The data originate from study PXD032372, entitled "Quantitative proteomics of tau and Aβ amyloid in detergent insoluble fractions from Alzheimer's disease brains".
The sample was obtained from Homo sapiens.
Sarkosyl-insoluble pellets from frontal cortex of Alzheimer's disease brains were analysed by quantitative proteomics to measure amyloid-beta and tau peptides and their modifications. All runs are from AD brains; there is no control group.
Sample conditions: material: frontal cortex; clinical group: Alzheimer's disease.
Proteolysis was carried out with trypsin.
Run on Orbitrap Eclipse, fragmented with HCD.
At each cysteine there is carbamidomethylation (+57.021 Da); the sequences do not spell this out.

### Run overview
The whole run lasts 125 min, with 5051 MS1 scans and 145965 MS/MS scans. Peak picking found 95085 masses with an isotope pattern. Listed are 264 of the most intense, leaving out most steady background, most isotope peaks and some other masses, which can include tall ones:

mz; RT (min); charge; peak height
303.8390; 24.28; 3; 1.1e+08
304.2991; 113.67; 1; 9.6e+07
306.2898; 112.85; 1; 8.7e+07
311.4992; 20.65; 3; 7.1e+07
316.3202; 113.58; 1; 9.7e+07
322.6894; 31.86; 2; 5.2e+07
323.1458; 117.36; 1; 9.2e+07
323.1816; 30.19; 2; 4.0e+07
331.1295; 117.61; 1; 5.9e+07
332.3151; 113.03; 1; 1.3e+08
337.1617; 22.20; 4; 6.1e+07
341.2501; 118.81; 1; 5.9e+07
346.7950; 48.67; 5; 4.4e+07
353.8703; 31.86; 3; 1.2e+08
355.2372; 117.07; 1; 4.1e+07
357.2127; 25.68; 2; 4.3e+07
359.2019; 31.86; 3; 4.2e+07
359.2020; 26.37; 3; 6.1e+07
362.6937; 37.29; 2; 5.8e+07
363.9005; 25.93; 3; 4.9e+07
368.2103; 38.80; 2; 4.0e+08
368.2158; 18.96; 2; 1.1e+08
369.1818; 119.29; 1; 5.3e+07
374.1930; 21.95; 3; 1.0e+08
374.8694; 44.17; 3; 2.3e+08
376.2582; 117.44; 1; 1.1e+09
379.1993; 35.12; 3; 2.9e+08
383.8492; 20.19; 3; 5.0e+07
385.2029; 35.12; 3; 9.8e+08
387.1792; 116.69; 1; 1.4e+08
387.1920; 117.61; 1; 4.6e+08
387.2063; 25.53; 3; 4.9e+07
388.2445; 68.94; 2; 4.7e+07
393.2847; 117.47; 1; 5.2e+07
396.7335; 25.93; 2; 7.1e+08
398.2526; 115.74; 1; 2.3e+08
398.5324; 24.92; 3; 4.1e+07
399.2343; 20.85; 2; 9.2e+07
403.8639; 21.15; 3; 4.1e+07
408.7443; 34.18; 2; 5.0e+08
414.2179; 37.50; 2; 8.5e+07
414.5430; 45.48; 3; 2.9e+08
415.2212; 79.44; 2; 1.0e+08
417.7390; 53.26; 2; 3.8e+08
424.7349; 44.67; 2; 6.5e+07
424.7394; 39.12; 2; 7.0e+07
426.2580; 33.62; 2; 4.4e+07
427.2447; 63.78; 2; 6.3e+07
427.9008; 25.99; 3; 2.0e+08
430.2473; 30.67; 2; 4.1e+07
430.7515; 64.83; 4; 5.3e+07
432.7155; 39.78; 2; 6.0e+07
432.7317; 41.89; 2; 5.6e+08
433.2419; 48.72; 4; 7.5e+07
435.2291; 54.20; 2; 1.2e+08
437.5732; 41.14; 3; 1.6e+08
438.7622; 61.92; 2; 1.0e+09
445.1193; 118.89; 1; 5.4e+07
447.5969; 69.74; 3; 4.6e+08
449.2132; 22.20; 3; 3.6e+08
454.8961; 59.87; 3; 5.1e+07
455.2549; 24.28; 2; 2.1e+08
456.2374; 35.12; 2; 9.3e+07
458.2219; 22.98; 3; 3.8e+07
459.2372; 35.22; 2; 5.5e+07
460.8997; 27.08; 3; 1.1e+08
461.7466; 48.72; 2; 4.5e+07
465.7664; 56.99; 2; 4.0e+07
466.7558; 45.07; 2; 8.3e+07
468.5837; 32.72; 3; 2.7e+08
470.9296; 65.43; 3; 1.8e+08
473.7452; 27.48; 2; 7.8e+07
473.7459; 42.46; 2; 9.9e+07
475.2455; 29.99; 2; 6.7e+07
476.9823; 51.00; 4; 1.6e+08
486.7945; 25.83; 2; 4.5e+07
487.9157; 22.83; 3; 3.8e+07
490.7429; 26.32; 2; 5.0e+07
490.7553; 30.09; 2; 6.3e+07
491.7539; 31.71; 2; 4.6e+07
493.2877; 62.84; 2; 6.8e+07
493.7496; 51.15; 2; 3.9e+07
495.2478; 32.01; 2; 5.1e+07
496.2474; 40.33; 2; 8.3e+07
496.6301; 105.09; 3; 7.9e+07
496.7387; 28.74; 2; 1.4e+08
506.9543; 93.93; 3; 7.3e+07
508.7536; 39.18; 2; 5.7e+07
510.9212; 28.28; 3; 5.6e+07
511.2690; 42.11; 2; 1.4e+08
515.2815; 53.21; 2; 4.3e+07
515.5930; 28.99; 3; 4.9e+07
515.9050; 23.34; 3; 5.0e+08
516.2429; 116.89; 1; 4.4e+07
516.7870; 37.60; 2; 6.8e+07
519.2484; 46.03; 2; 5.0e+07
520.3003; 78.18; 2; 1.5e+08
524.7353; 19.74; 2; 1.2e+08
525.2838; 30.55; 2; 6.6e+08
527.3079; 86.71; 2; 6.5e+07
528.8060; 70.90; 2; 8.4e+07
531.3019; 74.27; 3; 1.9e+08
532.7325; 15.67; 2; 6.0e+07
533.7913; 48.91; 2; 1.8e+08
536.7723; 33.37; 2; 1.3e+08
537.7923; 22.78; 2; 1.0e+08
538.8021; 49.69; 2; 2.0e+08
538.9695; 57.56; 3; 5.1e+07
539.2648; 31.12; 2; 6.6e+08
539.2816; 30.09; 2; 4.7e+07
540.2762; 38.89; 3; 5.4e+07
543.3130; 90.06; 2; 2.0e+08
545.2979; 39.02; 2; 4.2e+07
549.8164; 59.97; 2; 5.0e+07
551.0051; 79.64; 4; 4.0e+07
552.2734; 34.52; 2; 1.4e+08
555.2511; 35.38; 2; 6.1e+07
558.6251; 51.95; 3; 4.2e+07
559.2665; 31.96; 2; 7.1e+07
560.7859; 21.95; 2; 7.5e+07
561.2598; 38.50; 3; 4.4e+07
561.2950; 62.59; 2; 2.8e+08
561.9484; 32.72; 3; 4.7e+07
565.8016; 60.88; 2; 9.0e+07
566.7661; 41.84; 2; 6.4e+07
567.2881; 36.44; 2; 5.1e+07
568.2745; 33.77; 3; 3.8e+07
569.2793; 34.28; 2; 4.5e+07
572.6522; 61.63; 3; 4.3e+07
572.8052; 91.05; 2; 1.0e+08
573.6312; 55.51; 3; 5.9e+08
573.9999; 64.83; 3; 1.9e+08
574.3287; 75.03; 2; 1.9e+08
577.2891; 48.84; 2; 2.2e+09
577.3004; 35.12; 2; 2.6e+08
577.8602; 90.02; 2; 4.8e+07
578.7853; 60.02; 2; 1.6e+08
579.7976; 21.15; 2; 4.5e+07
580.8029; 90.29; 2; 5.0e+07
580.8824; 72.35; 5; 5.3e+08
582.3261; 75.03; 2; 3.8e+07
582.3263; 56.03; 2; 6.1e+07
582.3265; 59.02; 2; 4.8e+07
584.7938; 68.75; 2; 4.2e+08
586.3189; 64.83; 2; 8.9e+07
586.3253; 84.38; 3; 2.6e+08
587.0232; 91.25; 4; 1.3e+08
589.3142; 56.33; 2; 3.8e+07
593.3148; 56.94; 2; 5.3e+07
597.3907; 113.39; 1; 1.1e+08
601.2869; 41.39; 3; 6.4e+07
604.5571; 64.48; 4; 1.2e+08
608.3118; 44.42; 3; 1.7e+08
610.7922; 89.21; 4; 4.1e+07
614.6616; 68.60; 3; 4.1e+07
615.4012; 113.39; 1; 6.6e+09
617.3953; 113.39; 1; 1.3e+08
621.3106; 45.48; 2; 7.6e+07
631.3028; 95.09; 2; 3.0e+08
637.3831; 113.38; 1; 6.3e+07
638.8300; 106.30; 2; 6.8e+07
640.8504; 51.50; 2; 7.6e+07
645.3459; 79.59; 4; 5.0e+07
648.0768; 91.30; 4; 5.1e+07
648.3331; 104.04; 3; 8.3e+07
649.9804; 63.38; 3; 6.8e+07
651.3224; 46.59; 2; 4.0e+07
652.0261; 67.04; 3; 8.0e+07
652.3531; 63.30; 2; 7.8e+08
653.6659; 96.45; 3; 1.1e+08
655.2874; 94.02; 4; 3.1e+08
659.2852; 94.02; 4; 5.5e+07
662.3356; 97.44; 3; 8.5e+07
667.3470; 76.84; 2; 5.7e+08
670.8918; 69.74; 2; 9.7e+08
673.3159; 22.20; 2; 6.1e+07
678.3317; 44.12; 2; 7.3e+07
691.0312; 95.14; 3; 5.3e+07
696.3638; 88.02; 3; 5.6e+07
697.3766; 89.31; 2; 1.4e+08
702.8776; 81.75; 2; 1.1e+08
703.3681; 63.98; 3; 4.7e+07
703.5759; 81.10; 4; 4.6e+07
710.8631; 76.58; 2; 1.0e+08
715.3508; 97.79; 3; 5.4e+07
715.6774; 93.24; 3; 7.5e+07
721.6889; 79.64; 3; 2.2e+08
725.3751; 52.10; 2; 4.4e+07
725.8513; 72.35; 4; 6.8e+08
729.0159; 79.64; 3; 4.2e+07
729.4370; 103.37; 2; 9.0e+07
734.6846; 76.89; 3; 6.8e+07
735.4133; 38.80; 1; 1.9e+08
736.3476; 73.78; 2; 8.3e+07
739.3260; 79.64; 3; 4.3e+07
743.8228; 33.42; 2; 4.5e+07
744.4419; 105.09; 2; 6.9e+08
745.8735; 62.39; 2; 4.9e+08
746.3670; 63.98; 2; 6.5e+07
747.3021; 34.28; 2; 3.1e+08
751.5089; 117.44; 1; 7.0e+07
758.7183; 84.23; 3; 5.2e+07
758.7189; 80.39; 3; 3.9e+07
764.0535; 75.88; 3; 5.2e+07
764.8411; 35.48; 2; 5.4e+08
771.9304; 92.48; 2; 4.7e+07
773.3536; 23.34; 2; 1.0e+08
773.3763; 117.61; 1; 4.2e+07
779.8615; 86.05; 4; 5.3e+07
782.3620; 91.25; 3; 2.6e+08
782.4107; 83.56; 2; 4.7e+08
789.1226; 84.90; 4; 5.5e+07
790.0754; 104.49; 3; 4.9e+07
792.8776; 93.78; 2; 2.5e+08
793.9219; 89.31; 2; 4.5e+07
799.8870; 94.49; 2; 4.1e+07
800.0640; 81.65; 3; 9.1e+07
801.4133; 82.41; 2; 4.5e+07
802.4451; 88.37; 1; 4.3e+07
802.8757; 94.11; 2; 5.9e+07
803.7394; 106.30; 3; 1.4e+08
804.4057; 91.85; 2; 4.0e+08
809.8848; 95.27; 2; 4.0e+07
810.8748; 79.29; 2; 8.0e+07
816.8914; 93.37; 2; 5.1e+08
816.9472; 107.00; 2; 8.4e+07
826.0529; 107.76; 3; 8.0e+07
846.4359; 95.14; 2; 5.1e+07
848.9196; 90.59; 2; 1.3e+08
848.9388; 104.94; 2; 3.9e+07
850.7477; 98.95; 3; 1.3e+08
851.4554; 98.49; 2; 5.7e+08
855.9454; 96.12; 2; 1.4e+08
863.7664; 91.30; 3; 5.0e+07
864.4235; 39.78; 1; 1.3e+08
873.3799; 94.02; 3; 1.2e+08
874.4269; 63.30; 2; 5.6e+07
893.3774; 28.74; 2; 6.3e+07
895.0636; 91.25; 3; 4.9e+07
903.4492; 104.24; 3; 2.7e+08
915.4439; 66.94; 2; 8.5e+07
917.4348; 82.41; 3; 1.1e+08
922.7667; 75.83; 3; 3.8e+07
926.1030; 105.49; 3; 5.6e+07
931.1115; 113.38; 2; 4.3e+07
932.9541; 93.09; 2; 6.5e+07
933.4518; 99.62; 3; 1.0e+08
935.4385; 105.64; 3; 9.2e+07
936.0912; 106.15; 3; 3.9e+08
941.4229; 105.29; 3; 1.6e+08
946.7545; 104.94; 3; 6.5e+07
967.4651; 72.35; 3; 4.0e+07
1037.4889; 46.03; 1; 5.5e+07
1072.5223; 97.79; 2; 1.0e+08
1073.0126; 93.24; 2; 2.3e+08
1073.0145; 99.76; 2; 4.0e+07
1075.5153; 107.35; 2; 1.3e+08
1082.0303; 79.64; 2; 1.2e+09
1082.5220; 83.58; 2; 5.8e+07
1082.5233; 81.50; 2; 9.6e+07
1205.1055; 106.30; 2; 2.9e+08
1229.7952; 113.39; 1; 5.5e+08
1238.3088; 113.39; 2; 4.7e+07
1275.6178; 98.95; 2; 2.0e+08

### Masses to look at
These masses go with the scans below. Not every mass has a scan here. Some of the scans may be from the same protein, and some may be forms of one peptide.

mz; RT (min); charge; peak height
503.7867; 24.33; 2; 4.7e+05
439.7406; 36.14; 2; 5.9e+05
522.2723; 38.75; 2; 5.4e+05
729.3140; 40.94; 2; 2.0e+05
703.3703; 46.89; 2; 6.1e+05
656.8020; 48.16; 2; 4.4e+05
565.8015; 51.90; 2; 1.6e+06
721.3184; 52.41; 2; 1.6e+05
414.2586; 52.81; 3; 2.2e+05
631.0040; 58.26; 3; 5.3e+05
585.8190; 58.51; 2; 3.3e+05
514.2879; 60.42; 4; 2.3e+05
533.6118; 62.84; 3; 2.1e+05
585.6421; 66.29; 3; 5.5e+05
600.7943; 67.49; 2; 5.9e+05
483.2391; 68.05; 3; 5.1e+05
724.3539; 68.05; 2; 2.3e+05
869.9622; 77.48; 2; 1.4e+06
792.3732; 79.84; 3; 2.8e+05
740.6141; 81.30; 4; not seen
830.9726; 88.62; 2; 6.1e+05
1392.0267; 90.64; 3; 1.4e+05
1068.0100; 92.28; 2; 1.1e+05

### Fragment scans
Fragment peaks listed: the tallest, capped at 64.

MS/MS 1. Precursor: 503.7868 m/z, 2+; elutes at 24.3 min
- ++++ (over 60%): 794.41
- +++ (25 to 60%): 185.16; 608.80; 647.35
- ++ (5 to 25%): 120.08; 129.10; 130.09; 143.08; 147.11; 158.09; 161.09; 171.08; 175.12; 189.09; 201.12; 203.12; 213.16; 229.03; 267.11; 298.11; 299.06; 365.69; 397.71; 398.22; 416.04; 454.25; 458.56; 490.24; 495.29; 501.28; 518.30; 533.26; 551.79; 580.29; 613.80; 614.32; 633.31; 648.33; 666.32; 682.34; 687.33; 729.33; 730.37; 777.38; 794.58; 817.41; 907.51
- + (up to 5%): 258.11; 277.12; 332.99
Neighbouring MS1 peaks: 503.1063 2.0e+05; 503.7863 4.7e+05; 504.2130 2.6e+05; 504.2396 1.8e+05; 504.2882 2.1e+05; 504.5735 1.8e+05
Likeliest peptide: VIFENTRK (very high)
Source protein: Rho GTPase-activating protein 39 (ARHGAP39, Q9C0H5)
Ion assignments: 794.41 y6, 185.16 a2, 647.35 y5, 397.71 y6^2, 213.16 b2, 129.10 y1-H2O, 687.33 b6-NH3, 120.08 imm. F, 518.30 y4, 907.51 y7, 454.25 y7^2, 147.11 y1, 777.38 y6-NH3, 130.09 y1-NH3, 501.28 y4-NH3, 277.12 internal FE

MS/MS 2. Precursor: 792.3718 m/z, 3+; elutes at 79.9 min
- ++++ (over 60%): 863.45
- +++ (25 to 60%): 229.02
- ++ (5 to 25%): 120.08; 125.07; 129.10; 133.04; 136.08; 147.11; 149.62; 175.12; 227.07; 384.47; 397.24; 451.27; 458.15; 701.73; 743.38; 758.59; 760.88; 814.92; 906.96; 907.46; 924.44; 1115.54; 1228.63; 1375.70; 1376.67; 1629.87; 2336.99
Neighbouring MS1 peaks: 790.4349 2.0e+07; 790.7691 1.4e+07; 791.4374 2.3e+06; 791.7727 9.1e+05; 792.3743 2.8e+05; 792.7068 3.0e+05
Likeliest peptide: EDSGSSSPPGVFLEKDYEIYR (high)
Source protein: Rho GTPase-activating protein 39 (ARHGAP39, Q9C0H5)
Ion assignments: 863.45 y14^2, 814.92 y13^2, 120.08 imm. F, 1375.70 y10, 907.46 y15^2 13C, 175.12 y1, 743.38 y5, 906.96 y15^2, 227.07 b2-H2O, 1228.63 y9, 136.08 imm. Y, 1115.54 y8, 451.27 y3, 458.15 b5-H2O

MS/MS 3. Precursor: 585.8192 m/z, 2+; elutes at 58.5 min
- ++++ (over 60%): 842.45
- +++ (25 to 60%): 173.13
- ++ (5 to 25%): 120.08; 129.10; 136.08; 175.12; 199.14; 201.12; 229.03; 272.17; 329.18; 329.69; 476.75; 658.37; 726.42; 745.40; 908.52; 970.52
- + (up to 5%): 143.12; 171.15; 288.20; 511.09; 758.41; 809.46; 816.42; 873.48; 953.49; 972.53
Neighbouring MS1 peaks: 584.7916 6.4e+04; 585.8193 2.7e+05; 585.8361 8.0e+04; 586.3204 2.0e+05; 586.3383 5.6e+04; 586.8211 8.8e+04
Likeliest peptide: SLQPSPCLLR (very high)
Source protein: Rho GTPase-activating protein 39 (ARHGAP39, Q9C0H5)
Ion assignments: 842.45 y7, 173.13 a2, 201.12 b2, 476.75 y8-H2O^2, 329.69 y5^2, 970.52 y8, 658.37 y5, 745.40 y6, 175.12 y1, 329.18 b3, 953.49 y8-NH3, 288.20 y2

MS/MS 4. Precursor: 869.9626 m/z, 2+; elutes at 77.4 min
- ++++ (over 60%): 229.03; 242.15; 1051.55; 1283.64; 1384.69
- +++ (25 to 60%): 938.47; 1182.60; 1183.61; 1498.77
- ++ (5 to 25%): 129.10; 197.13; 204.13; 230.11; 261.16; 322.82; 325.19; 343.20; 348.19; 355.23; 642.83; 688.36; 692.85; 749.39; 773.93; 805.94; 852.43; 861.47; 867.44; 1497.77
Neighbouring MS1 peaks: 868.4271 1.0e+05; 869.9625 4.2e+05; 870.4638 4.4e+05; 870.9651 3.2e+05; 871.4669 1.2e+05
Likeliest peptide: QLLEVVLAFGNYMNK (high)
Source protein: Disheveled-associated activator of morphogenesis 1 (DAAM1, Q9Y4D1)
Ion assignments: 1384.69 y12, 242.15 b2, 1498.77 y13 13C, 805.94 y14^2, 1497.77 y13, 749.39 y13^2, 129.10 y1-H2O, 355.23 b3, 692.85 y12^2, 261.16 y2

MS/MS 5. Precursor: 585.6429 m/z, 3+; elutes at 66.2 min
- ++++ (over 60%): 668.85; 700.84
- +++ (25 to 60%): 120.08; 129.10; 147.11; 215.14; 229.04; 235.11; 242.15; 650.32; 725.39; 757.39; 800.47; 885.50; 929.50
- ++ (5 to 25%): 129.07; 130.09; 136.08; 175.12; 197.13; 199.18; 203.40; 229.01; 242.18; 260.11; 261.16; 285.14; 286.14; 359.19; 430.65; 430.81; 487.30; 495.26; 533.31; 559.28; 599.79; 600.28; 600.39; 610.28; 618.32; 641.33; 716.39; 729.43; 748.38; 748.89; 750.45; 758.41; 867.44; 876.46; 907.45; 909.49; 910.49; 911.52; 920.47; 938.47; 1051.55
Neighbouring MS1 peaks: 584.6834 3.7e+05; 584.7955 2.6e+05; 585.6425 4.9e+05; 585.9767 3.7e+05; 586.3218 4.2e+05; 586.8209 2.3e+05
Likeliest peptide: QLLEVVLAFGNYM(ox)NK (low); else GAILTTM(ox)LATRNFSGGK picked at isotope +1 (very low)
The fragments do not clearly separate these candidates.
Source protein: Disheveled-associated activator of morphogenesis 1 (DAAM1, Q9Y4D1), if the peptide is right
Ion assignments under the best match: 700.84 y12^2, 668.85 y12-CH4SO^2, 757.39 y13^2, 242.15 b2, 129.10 y1-H2O, 725.39 y13-CH4SO^2, 120.08 imm. F, 147.11 y1, 136.08 imm. Y, 748.38 y13-H2O^2, 261.16 y2, 130.09 y1-NH3, 286.14 y4^2

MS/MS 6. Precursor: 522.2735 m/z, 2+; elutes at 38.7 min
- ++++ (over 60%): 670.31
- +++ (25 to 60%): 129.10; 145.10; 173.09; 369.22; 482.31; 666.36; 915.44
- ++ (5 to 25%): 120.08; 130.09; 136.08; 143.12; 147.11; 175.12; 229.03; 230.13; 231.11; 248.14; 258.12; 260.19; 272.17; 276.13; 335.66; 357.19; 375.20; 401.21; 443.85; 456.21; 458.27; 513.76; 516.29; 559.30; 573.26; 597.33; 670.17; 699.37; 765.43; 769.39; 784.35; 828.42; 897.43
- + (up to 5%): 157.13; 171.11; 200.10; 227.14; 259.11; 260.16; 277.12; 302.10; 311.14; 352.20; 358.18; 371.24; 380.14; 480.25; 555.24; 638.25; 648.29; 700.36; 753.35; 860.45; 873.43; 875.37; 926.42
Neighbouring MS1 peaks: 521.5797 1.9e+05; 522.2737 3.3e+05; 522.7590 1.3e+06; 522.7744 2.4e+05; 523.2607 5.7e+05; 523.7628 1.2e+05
Likeliest peptide: KSEYFELK (very high)
Source protein: SLIT and NTRK-like protein 4 (SLITRK4, Q8IW52)
Ion assignments: 129.10 y1-H2O, 915.44 y7, 147.11 y1, 260.19 y2, 130.09 y1-NH3, 513.76 precursor-NH3^2, 120.08 imm. F, 136.08 imm. Y, 828.42 y6, 784.35 b6, 699.37 y5, 897.43 b7

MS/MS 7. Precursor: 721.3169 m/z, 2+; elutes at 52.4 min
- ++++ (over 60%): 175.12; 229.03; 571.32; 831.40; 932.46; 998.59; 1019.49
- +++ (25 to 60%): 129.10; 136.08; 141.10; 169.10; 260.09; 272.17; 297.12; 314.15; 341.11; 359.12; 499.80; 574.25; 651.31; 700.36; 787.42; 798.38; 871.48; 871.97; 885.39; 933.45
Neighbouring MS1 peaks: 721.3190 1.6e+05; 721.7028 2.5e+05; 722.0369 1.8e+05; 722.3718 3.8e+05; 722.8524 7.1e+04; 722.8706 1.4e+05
Likeliest peptide: SGDYSTMEGPELR (very high)
Source protein: Rho GTPase-activating protein 39 (ARHGAP39, Q9C0H5)
Ion assignments: 571.32 y5, 1019.49 y9, 932.46 y8, 175.12 y1, 831.40 y7, 260.09 b3, 136.08 imm. Y, 700.36 y6

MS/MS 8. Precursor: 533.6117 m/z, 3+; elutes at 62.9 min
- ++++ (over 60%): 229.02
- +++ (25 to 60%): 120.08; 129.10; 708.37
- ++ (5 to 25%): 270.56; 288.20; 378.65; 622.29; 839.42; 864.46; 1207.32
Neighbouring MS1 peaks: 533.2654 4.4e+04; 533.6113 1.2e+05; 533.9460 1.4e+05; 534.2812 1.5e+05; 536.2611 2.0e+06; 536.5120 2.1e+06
Likeliest peptide: KEYNSIGVSGFEIR (high)
Source protein: SLIT and NTRK-like protein 4 (SLITRK4, Q8IW52)
Ion assignments: 708.37 y6, 120.08 imm. F, 622.29 b5, 864.46 y8, 288.20 y2

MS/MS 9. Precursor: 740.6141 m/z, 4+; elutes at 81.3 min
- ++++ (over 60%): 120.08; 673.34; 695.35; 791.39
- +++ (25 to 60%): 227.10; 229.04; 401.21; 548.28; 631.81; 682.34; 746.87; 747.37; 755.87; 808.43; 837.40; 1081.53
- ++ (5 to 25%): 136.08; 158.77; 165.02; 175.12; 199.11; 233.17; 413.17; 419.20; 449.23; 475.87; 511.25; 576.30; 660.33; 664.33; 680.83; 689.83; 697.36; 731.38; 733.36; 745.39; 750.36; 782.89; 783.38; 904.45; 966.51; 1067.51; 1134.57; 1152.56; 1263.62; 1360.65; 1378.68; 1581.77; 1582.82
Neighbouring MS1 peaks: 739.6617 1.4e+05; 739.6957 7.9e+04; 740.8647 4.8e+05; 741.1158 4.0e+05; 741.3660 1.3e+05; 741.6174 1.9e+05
Likeliest peptide: RPSGSQHSPSLQTFAPEADGTIFFPER (very high)
Source protein: Rho GTPase-activating protein 39 (ARHGAP39, Q9C0H5)
Ion assignments: 695.35 y5, 791.39 b15^2, 673.34 b13-H2O^2, 120.08 imm. F, 755.87 b14^2, 631.81 b12^2, 808.43 y6, 682.34 b13^2, 548.28 y4, 837.40 b8, 401.21 y3, 1081.53 y9, 747.37 b14-NH3^2, 746.87 b14-H2O^2, 227.10 internal PE, 689.83 y12^2, 413.17 internal PEAD, 1134.57 b11, 782.89 b15-NH3^2, 750.36 b7, 419.20 b8^2, 1378.68 y12, 1067.51 b21-H2O^2, 199.11 internal PE-CO, 511.25 b10^2, 1263.62 y11-H2O, 966.51 y8, 904.45 b17^2, 1581.77 b15, 1360.65 y12-H2O, 1152.56 y10, 680.83 y12-H2O^2, 175.12 y1

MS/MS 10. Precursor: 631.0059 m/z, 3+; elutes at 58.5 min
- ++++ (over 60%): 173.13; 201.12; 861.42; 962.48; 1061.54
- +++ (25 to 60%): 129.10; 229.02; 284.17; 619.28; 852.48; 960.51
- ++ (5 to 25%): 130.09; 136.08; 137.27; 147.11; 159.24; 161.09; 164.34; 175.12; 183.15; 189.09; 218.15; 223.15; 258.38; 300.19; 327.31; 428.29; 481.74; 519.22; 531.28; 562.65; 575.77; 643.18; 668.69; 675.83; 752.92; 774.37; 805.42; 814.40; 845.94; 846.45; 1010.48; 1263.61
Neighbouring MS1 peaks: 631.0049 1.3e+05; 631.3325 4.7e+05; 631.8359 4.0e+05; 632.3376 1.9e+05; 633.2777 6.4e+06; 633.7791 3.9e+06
Likeliest peptide: TVWHRPQGCDIIPLAK (high)
Source protein: Rho GTPase-activating protein 39 (ARHGAP39, Q9C0H5)
Ion assignments: 173.13 a2, 201.12 b2, 619.28 b10^2, 129.10 y1-H2O, 147.11 y1, 845.94 y14^2, 428.29 y4, 752.92 y13^2, 218.15 y2, 130.09 y1-NH3, 675.83 b11^2

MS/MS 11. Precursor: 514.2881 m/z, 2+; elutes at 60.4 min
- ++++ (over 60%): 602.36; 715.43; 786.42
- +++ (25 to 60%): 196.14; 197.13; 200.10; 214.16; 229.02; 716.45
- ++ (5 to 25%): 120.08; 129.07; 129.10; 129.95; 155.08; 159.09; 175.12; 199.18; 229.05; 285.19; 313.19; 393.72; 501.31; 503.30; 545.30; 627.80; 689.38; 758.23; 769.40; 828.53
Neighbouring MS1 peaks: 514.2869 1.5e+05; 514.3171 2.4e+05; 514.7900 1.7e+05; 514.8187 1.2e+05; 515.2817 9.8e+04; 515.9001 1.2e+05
Likeliest peptide: QLPWVQTR (high)
Source protein: Rho GTPase-activating protein 39 (ARHGAP39, Q9C0H5)
Ion assignments: 786.42 y6, 214.16 a2, 393.72 y6^2, 689.38 y5, 503.30 y4, 175.12 y1, 769.40 y6-NH3, 159.09 imm. W
Probable co-eluting peptide: GAALITAVGVR, charge 2, m/z 514.32; its peaks: 129.07 b2, 200.10 b3, 313.19 b4, 501.31 y5, 602.36 y6, 828.53 y8

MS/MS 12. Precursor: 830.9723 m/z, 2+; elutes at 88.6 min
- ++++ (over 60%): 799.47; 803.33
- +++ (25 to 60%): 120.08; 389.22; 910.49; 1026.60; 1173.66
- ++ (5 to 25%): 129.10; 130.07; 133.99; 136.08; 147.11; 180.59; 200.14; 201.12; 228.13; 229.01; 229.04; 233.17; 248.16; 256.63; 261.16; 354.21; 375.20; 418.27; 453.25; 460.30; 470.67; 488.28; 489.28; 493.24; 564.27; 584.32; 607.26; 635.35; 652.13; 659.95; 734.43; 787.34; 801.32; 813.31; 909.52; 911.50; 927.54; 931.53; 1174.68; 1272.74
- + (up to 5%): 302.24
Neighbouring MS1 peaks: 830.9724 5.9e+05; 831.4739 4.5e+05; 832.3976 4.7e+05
Likeliest peptide: FLQVFVQPANVAVTK (very high)
Source protein: Rho GTPase-activating protein 39 (ARHGAP39, Q9C0H5)
Ion assignments: 799.47 y8, 1173.66 y11, 389.22 b3, 1026.60 y10, 120.08 imm. F, 910.49 y9-NH3, 233.17 a2, 927.54 y9, 261.16 b2, 1272.74 y12, 488.28 b4, 228.13 internal QV, 418.27 y4, 453.25 internal PANVA, 635.35 b5, 147.11 y1, 909.52 y9-H2O, 375.20 internal QVF, 248.16 y2, 200.14 internal QV-CO, 129.10 y1-H2O, 201.12 internal VT, 734.43 b6

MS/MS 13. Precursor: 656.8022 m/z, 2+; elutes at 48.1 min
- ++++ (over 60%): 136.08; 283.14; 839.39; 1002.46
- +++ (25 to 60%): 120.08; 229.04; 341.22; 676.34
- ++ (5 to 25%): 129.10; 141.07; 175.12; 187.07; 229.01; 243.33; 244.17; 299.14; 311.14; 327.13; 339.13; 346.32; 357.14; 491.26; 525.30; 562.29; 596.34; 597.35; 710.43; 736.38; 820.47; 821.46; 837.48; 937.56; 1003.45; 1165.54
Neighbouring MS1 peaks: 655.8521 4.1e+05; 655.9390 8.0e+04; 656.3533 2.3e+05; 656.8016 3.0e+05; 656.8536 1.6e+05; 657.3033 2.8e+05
Likeliest peptide: FYYYNASTQR (very high)
Source protein: Rho GTPase-activating protein 39 (ARHGAP39, Q9C0H5)
Ion assignments: 1002.46 y8, 136.08 imm. Y, 283.14 a2, 839.39 y7, 120.08 imm. F, 676.34 y6, 562.29 y5, 311.14 b2, 299.14 internal YY-CO, 491.26 y4, 327.13 internal YY, 1165.54 y9, 175.12 y1
Probable co-eluting peptide: ADSTVQLAPSPPK, charge 2, m/z 655.85; its peaks: 187.07 b2, 244.17 y2, 341.22 y3, 525.30 y5, 596.34 y6, 837.48 y8

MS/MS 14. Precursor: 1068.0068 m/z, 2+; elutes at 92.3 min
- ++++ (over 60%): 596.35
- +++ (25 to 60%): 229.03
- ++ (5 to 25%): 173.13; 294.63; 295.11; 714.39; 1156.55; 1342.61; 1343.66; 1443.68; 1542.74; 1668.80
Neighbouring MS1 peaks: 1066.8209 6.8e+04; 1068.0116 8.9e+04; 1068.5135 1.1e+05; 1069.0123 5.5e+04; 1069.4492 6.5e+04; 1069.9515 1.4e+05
Likeliest peptide: MYANLVTGECVWDPPAGVR (high)
Source protein: Rho GTPase-activating protein 39 (ARHGAP39, Q9C0H5)
Ion assignments: 596.35 y6, 1443.68 y13, 1542.74 y14, 1342.61 y12, 1156.55 y10, 295.11 b2

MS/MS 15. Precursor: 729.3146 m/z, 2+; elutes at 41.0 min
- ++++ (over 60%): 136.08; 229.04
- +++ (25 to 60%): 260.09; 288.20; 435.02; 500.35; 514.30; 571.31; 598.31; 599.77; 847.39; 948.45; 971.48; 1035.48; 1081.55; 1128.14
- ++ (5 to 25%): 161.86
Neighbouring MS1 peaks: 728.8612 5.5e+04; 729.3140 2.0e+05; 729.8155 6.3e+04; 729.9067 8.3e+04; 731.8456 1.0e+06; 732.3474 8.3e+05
Against scan 7, the neutral mass is about 16.00 Da heavier. Recurring here: that scan's b3 and y5. Moved by the same mass: that scan's y7 to 847.39, y8 to 948.45, y9 to 1035.48.
Likeliest peptide: SGDYSTM(ox)EGPELR (very high)
Source protein: Rho GTPase-activating protein 39 (ARHGAP39, Q9C0H5)
Ion assignments: 136.08 imm. Y, 571.31 y5, 1035.48 y9, 260.09 b3, 971.48 y9-CH4SO, 514.30 y4, 948.45 y8, 599.77 y10^2, 288.20 y2, 847.39 y7

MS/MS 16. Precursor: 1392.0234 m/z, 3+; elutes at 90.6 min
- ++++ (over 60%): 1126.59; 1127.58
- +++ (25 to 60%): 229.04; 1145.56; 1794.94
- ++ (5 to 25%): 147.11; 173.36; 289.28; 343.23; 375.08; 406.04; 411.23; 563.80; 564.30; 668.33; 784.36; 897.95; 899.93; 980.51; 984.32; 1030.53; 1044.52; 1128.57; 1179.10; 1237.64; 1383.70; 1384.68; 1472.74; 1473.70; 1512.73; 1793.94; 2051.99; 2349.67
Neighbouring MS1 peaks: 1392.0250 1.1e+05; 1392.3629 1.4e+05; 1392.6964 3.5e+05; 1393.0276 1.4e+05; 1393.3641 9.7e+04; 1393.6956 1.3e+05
Likeliest peptide: KPSLCQATSATPTEGPGDLLVEQPLAEEQPPCGTSLAPVK (low)
Source protein: Rho GTPase-activating protein 39 (ARHGAP39, Q9C0H5), if the peptide is right
Ion assignments: 1126.59 y11, 1145.56 b11, 668.33 internal PLAEEQ, 1512.73 y14, 1383.70 y13, 343.23 y3, 564.30 y11^2 13C, 563.80 y11^2, 1044.52 b10, 1237.64 y12-NH3, 899.93 b18^2, 147.11 y1

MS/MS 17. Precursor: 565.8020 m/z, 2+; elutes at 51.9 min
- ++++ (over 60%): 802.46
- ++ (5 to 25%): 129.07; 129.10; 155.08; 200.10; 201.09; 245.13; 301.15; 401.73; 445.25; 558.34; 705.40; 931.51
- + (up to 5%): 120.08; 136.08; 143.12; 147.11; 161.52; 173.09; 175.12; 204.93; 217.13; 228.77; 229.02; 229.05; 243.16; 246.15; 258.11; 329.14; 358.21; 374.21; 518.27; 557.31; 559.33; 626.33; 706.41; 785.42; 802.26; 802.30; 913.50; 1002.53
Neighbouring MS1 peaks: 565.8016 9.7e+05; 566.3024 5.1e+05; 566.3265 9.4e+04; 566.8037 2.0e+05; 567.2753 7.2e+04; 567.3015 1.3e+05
Likeliest peptide: GAAEPFLAQAR (very high)
Source protein: Rho GTPase-activating protein 39 (ARHGAP39, Q9C0H5)
Ion assignments: 802.46 y7, 401.73 y7^2, 200.10 b3, 201.09 internal AE, 129.07 b2, 445.25 y4, 558.34 y5, 705.40 y6, 931.51 y8, 245.13 internal PF, 301.15 a4, 120.08 imm. F, 217.13 internal PF-CO, 1002.53 y9, 175.12 y1, 329.14 b4, 913.50 y8-H2O, 374.21 y3, 173.09 internal AE-CO, 557.31 internal PFLAQ, 358.21 internal PFL, 785.42 y7-NH3, 246.15 y2

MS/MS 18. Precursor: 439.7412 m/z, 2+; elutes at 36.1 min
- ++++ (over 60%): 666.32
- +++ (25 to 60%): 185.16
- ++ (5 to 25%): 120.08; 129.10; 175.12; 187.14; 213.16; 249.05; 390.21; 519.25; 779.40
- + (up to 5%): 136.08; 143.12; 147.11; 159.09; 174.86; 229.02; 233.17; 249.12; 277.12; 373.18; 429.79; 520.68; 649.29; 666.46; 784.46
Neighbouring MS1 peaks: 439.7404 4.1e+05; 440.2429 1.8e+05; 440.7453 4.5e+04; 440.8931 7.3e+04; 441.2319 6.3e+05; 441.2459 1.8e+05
Compared with scan 1, this peptide measures about 128.09 Da lighter. The peaks in common include that scan's b2. Moved by the same mass: that scan's y4 to 390.21 (y3 here), y5 to 519.25 (y4 here), y6 to 666.32 (y5 here), y7 to 779.40 (y6 here).
Likeliest peptide: VIFENTR (very high)
Source protein: Rho GTPase-activating protein 39 (ARHGAP39, Q9C0H5)
Ion assignments: 666.32 y5, 185.16 a2, 519.25 y4, 779.40 y6, 175.12 y1, 120.08 imm. F, 390.21 y3, 213.16 b2, 249.12 internal FE-CO, 649.29 y5-NH3, 373.18 y3-NH3, 277.12 internal FE

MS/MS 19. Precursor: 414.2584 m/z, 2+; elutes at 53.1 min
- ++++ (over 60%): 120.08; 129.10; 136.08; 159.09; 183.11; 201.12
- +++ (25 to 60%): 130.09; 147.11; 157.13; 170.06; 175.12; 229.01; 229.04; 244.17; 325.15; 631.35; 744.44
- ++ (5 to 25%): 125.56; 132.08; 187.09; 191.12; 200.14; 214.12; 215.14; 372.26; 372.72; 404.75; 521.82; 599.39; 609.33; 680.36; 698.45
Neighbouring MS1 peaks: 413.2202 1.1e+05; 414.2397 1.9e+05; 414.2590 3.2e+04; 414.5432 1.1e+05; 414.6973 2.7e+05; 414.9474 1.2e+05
Likeliest peptide: none found

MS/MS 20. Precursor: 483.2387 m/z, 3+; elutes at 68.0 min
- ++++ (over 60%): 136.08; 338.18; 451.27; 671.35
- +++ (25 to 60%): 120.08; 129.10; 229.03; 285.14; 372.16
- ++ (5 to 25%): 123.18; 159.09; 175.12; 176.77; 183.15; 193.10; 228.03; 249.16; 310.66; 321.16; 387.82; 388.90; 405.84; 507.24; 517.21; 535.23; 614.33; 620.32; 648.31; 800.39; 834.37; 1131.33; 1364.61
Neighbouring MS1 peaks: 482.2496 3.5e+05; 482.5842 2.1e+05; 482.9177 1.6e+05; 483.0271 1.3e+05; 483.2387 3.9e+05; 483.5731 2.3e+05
Likeliest peptide: FHSYLEGYIYR (very high)
Source protein: Rho GTPase-activating protein 39 (ARHGAP39, Q9C0H5)
Ion assignments: 136.08 imm. Y, 451.27 y3, 671.35 y5, 338.18 y2, 120.08 imm. F, 372.16 b3, 285.14 b2, 648.31 b5, 517.21 b4-H2O, 175.12 y1, 614.33 y4, 535.23 b4, 800.39 y6, 321.16 y2-NH3, 834.37 b7, 620.32 a5

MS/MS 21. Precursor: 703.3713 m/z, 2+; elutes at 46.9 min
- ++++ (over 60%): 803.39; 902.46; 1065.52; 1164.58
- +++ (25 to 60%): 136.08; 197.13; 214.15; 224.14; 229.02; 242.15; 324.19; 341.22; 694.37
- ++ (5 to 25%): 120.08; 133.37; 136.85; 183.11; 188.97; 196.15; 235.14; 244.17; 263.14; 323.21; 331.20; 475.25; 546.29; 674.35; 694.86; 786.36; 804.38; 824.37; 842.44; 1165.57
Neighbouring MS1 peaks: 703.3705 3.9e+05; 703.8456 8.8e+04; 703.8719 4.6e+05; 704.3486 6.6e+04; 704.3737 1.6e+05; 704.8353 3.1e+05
Likeliest peptide: QLVYVEQAGSSPK (very high)
Source protein: Rho GTPase-activating protein 39 (ARHGAP39, Q9C0H5)
Ion assignments: 1065.52 y10, 803.39 y8, 1164.58 y11, 902.46 y9, 214.15 a2, 242.15 b2, 136.08 imm. Y, 694.37 precursor-H2O^2, 341.22 b3, 324.19 b3-NH3, 224.14 b2-H2O, 546.29 y6, 475.25 y5, 244.17 y2, 694.86 precursor-NH3^2, 674.35 y7, 323.21 b3-H2O, 786.36 y8-NH3, 331.20 y3, 842.44 b7-H2O

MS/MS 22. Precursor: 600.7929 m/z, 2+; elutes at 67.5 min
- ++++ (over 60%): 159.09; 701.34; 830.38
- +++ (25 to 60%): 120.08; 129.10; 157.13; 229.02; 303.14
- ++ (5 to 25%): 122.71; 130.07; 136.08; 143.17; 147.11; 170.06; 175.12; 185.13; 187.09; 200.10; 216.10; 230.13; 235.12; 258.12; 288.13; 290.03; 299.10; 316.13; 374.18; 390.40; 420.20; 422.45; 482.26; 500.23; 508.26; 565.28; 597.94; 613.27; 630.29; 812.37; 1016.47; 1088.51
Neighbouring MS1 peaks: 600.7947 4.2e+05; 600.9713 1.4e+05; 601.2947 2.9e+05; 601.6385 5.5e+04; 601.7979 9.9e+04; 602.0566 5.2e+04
Likeliest peptide: LAWEAQQAHF (very high)
Source protein: Rho GTPase-activating protein 39 (ARHGAP39, Q9C0H5)
Ion assignments: 159.09 imm. W, 701.34 y6, 830.38 y7, 303.14 y2, 157.13 a2, 120.08 imm. F, 1016.47 y8, 812.37 y7-H2O, 185.13 b2, 613.27 y5-NH3, 374.18 y3, 288.13 internal WE-CO, 258.12 internal AW, 316.13 internal WE, 230.13 internal AW-CO, 200.10 internal AQ

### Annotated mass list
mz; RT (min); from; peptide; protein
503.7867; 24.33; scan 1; VIFENTRK; ARHGAP39
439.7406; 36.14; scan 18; VIFENTR; ARHGAP39
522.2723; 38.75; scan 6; KSEYFELK; SLITRK4
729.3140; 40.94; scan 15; SGDYSTM(ox)EGPELR; ARHGAP39
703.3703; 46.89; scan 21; QLVYVEQAGSSPK; ARHGAP39
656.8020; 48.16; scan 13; FYYYNASTQR; ARHGAP39
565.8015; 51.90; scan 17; GAAEPFLAQAR; ARHGAP39
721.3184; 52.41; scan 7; SGDYSTMEGPELR; ARHGAP39
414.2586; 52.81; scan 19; unknown; -
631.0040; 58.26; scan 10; TVWHRPQGCDIIPLAK; ARHGAP39
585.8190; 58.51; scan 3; SLQPSPCLLR; ARHGAP39
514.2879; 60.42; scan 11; QLPWVQTR; ARHGAP39
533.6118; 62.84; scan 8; KEYNSIGVSGFEIR; SLITRK4
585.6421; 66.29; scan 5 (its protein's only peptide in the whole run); QLLEVVLAFGNYM(ox)NK (only a guess); DAAM1, if the peptide is right (rests on one peptide)
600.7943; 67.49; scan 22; LAWEAQQAHF; ARHGAP39
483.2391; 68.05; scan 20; FHSYLEGYIYR; ARHGAP39
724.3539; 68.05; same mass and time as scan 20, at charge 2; FHSYLEGYIYR; ARHGAP39
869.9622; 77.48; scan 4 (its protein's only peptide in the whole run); QLLEVVLAFGNYMNK; DAAM1 (rests on one peptide)
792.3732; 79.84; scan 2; EDSGSSSPPGVFLEKDYEIYR; ARHGAP39
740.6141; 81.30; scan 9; RPSGSQHSPSLQTFAPEADGTIFFPER; ARHGAP39
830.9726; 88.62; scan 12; FLQVFVQPANVAVTK; ARHGAP39
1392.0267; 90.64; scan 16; KPSLCQATSATPTEGPGDLLVEQPLAEEQPPCGTSLAPVK (uncertain); ARHGAP39, if the peptide is right
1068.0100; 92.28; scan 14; MYANLVTGECVWDPPAGVR; ARHGAP39

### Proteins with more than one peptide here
- Scans 1, 2, 3, 7, 9, 10, 11, 12, 13, 14, 15, 17, 18, 20, 21 and 22: 15 peptides of Rho GTPase-activating protein 39 (ARHGAP39, Q9C0H5). These scans cover residues 42-60, 80-105, 167-187, 244-270, 397-409, 428-437, 445-457, 548-568, 821-831, 907-914, 1017-1031 and 1055-1062 of its 1083 residues. Scan 16 may belong here too.
- Scans 6 and 8: 2 peptides of SLIT and NTRK-like protein 4 (SLITRK4, Q8IW52). These scans cover residues 767-780 and 808-815 of its 837 residues.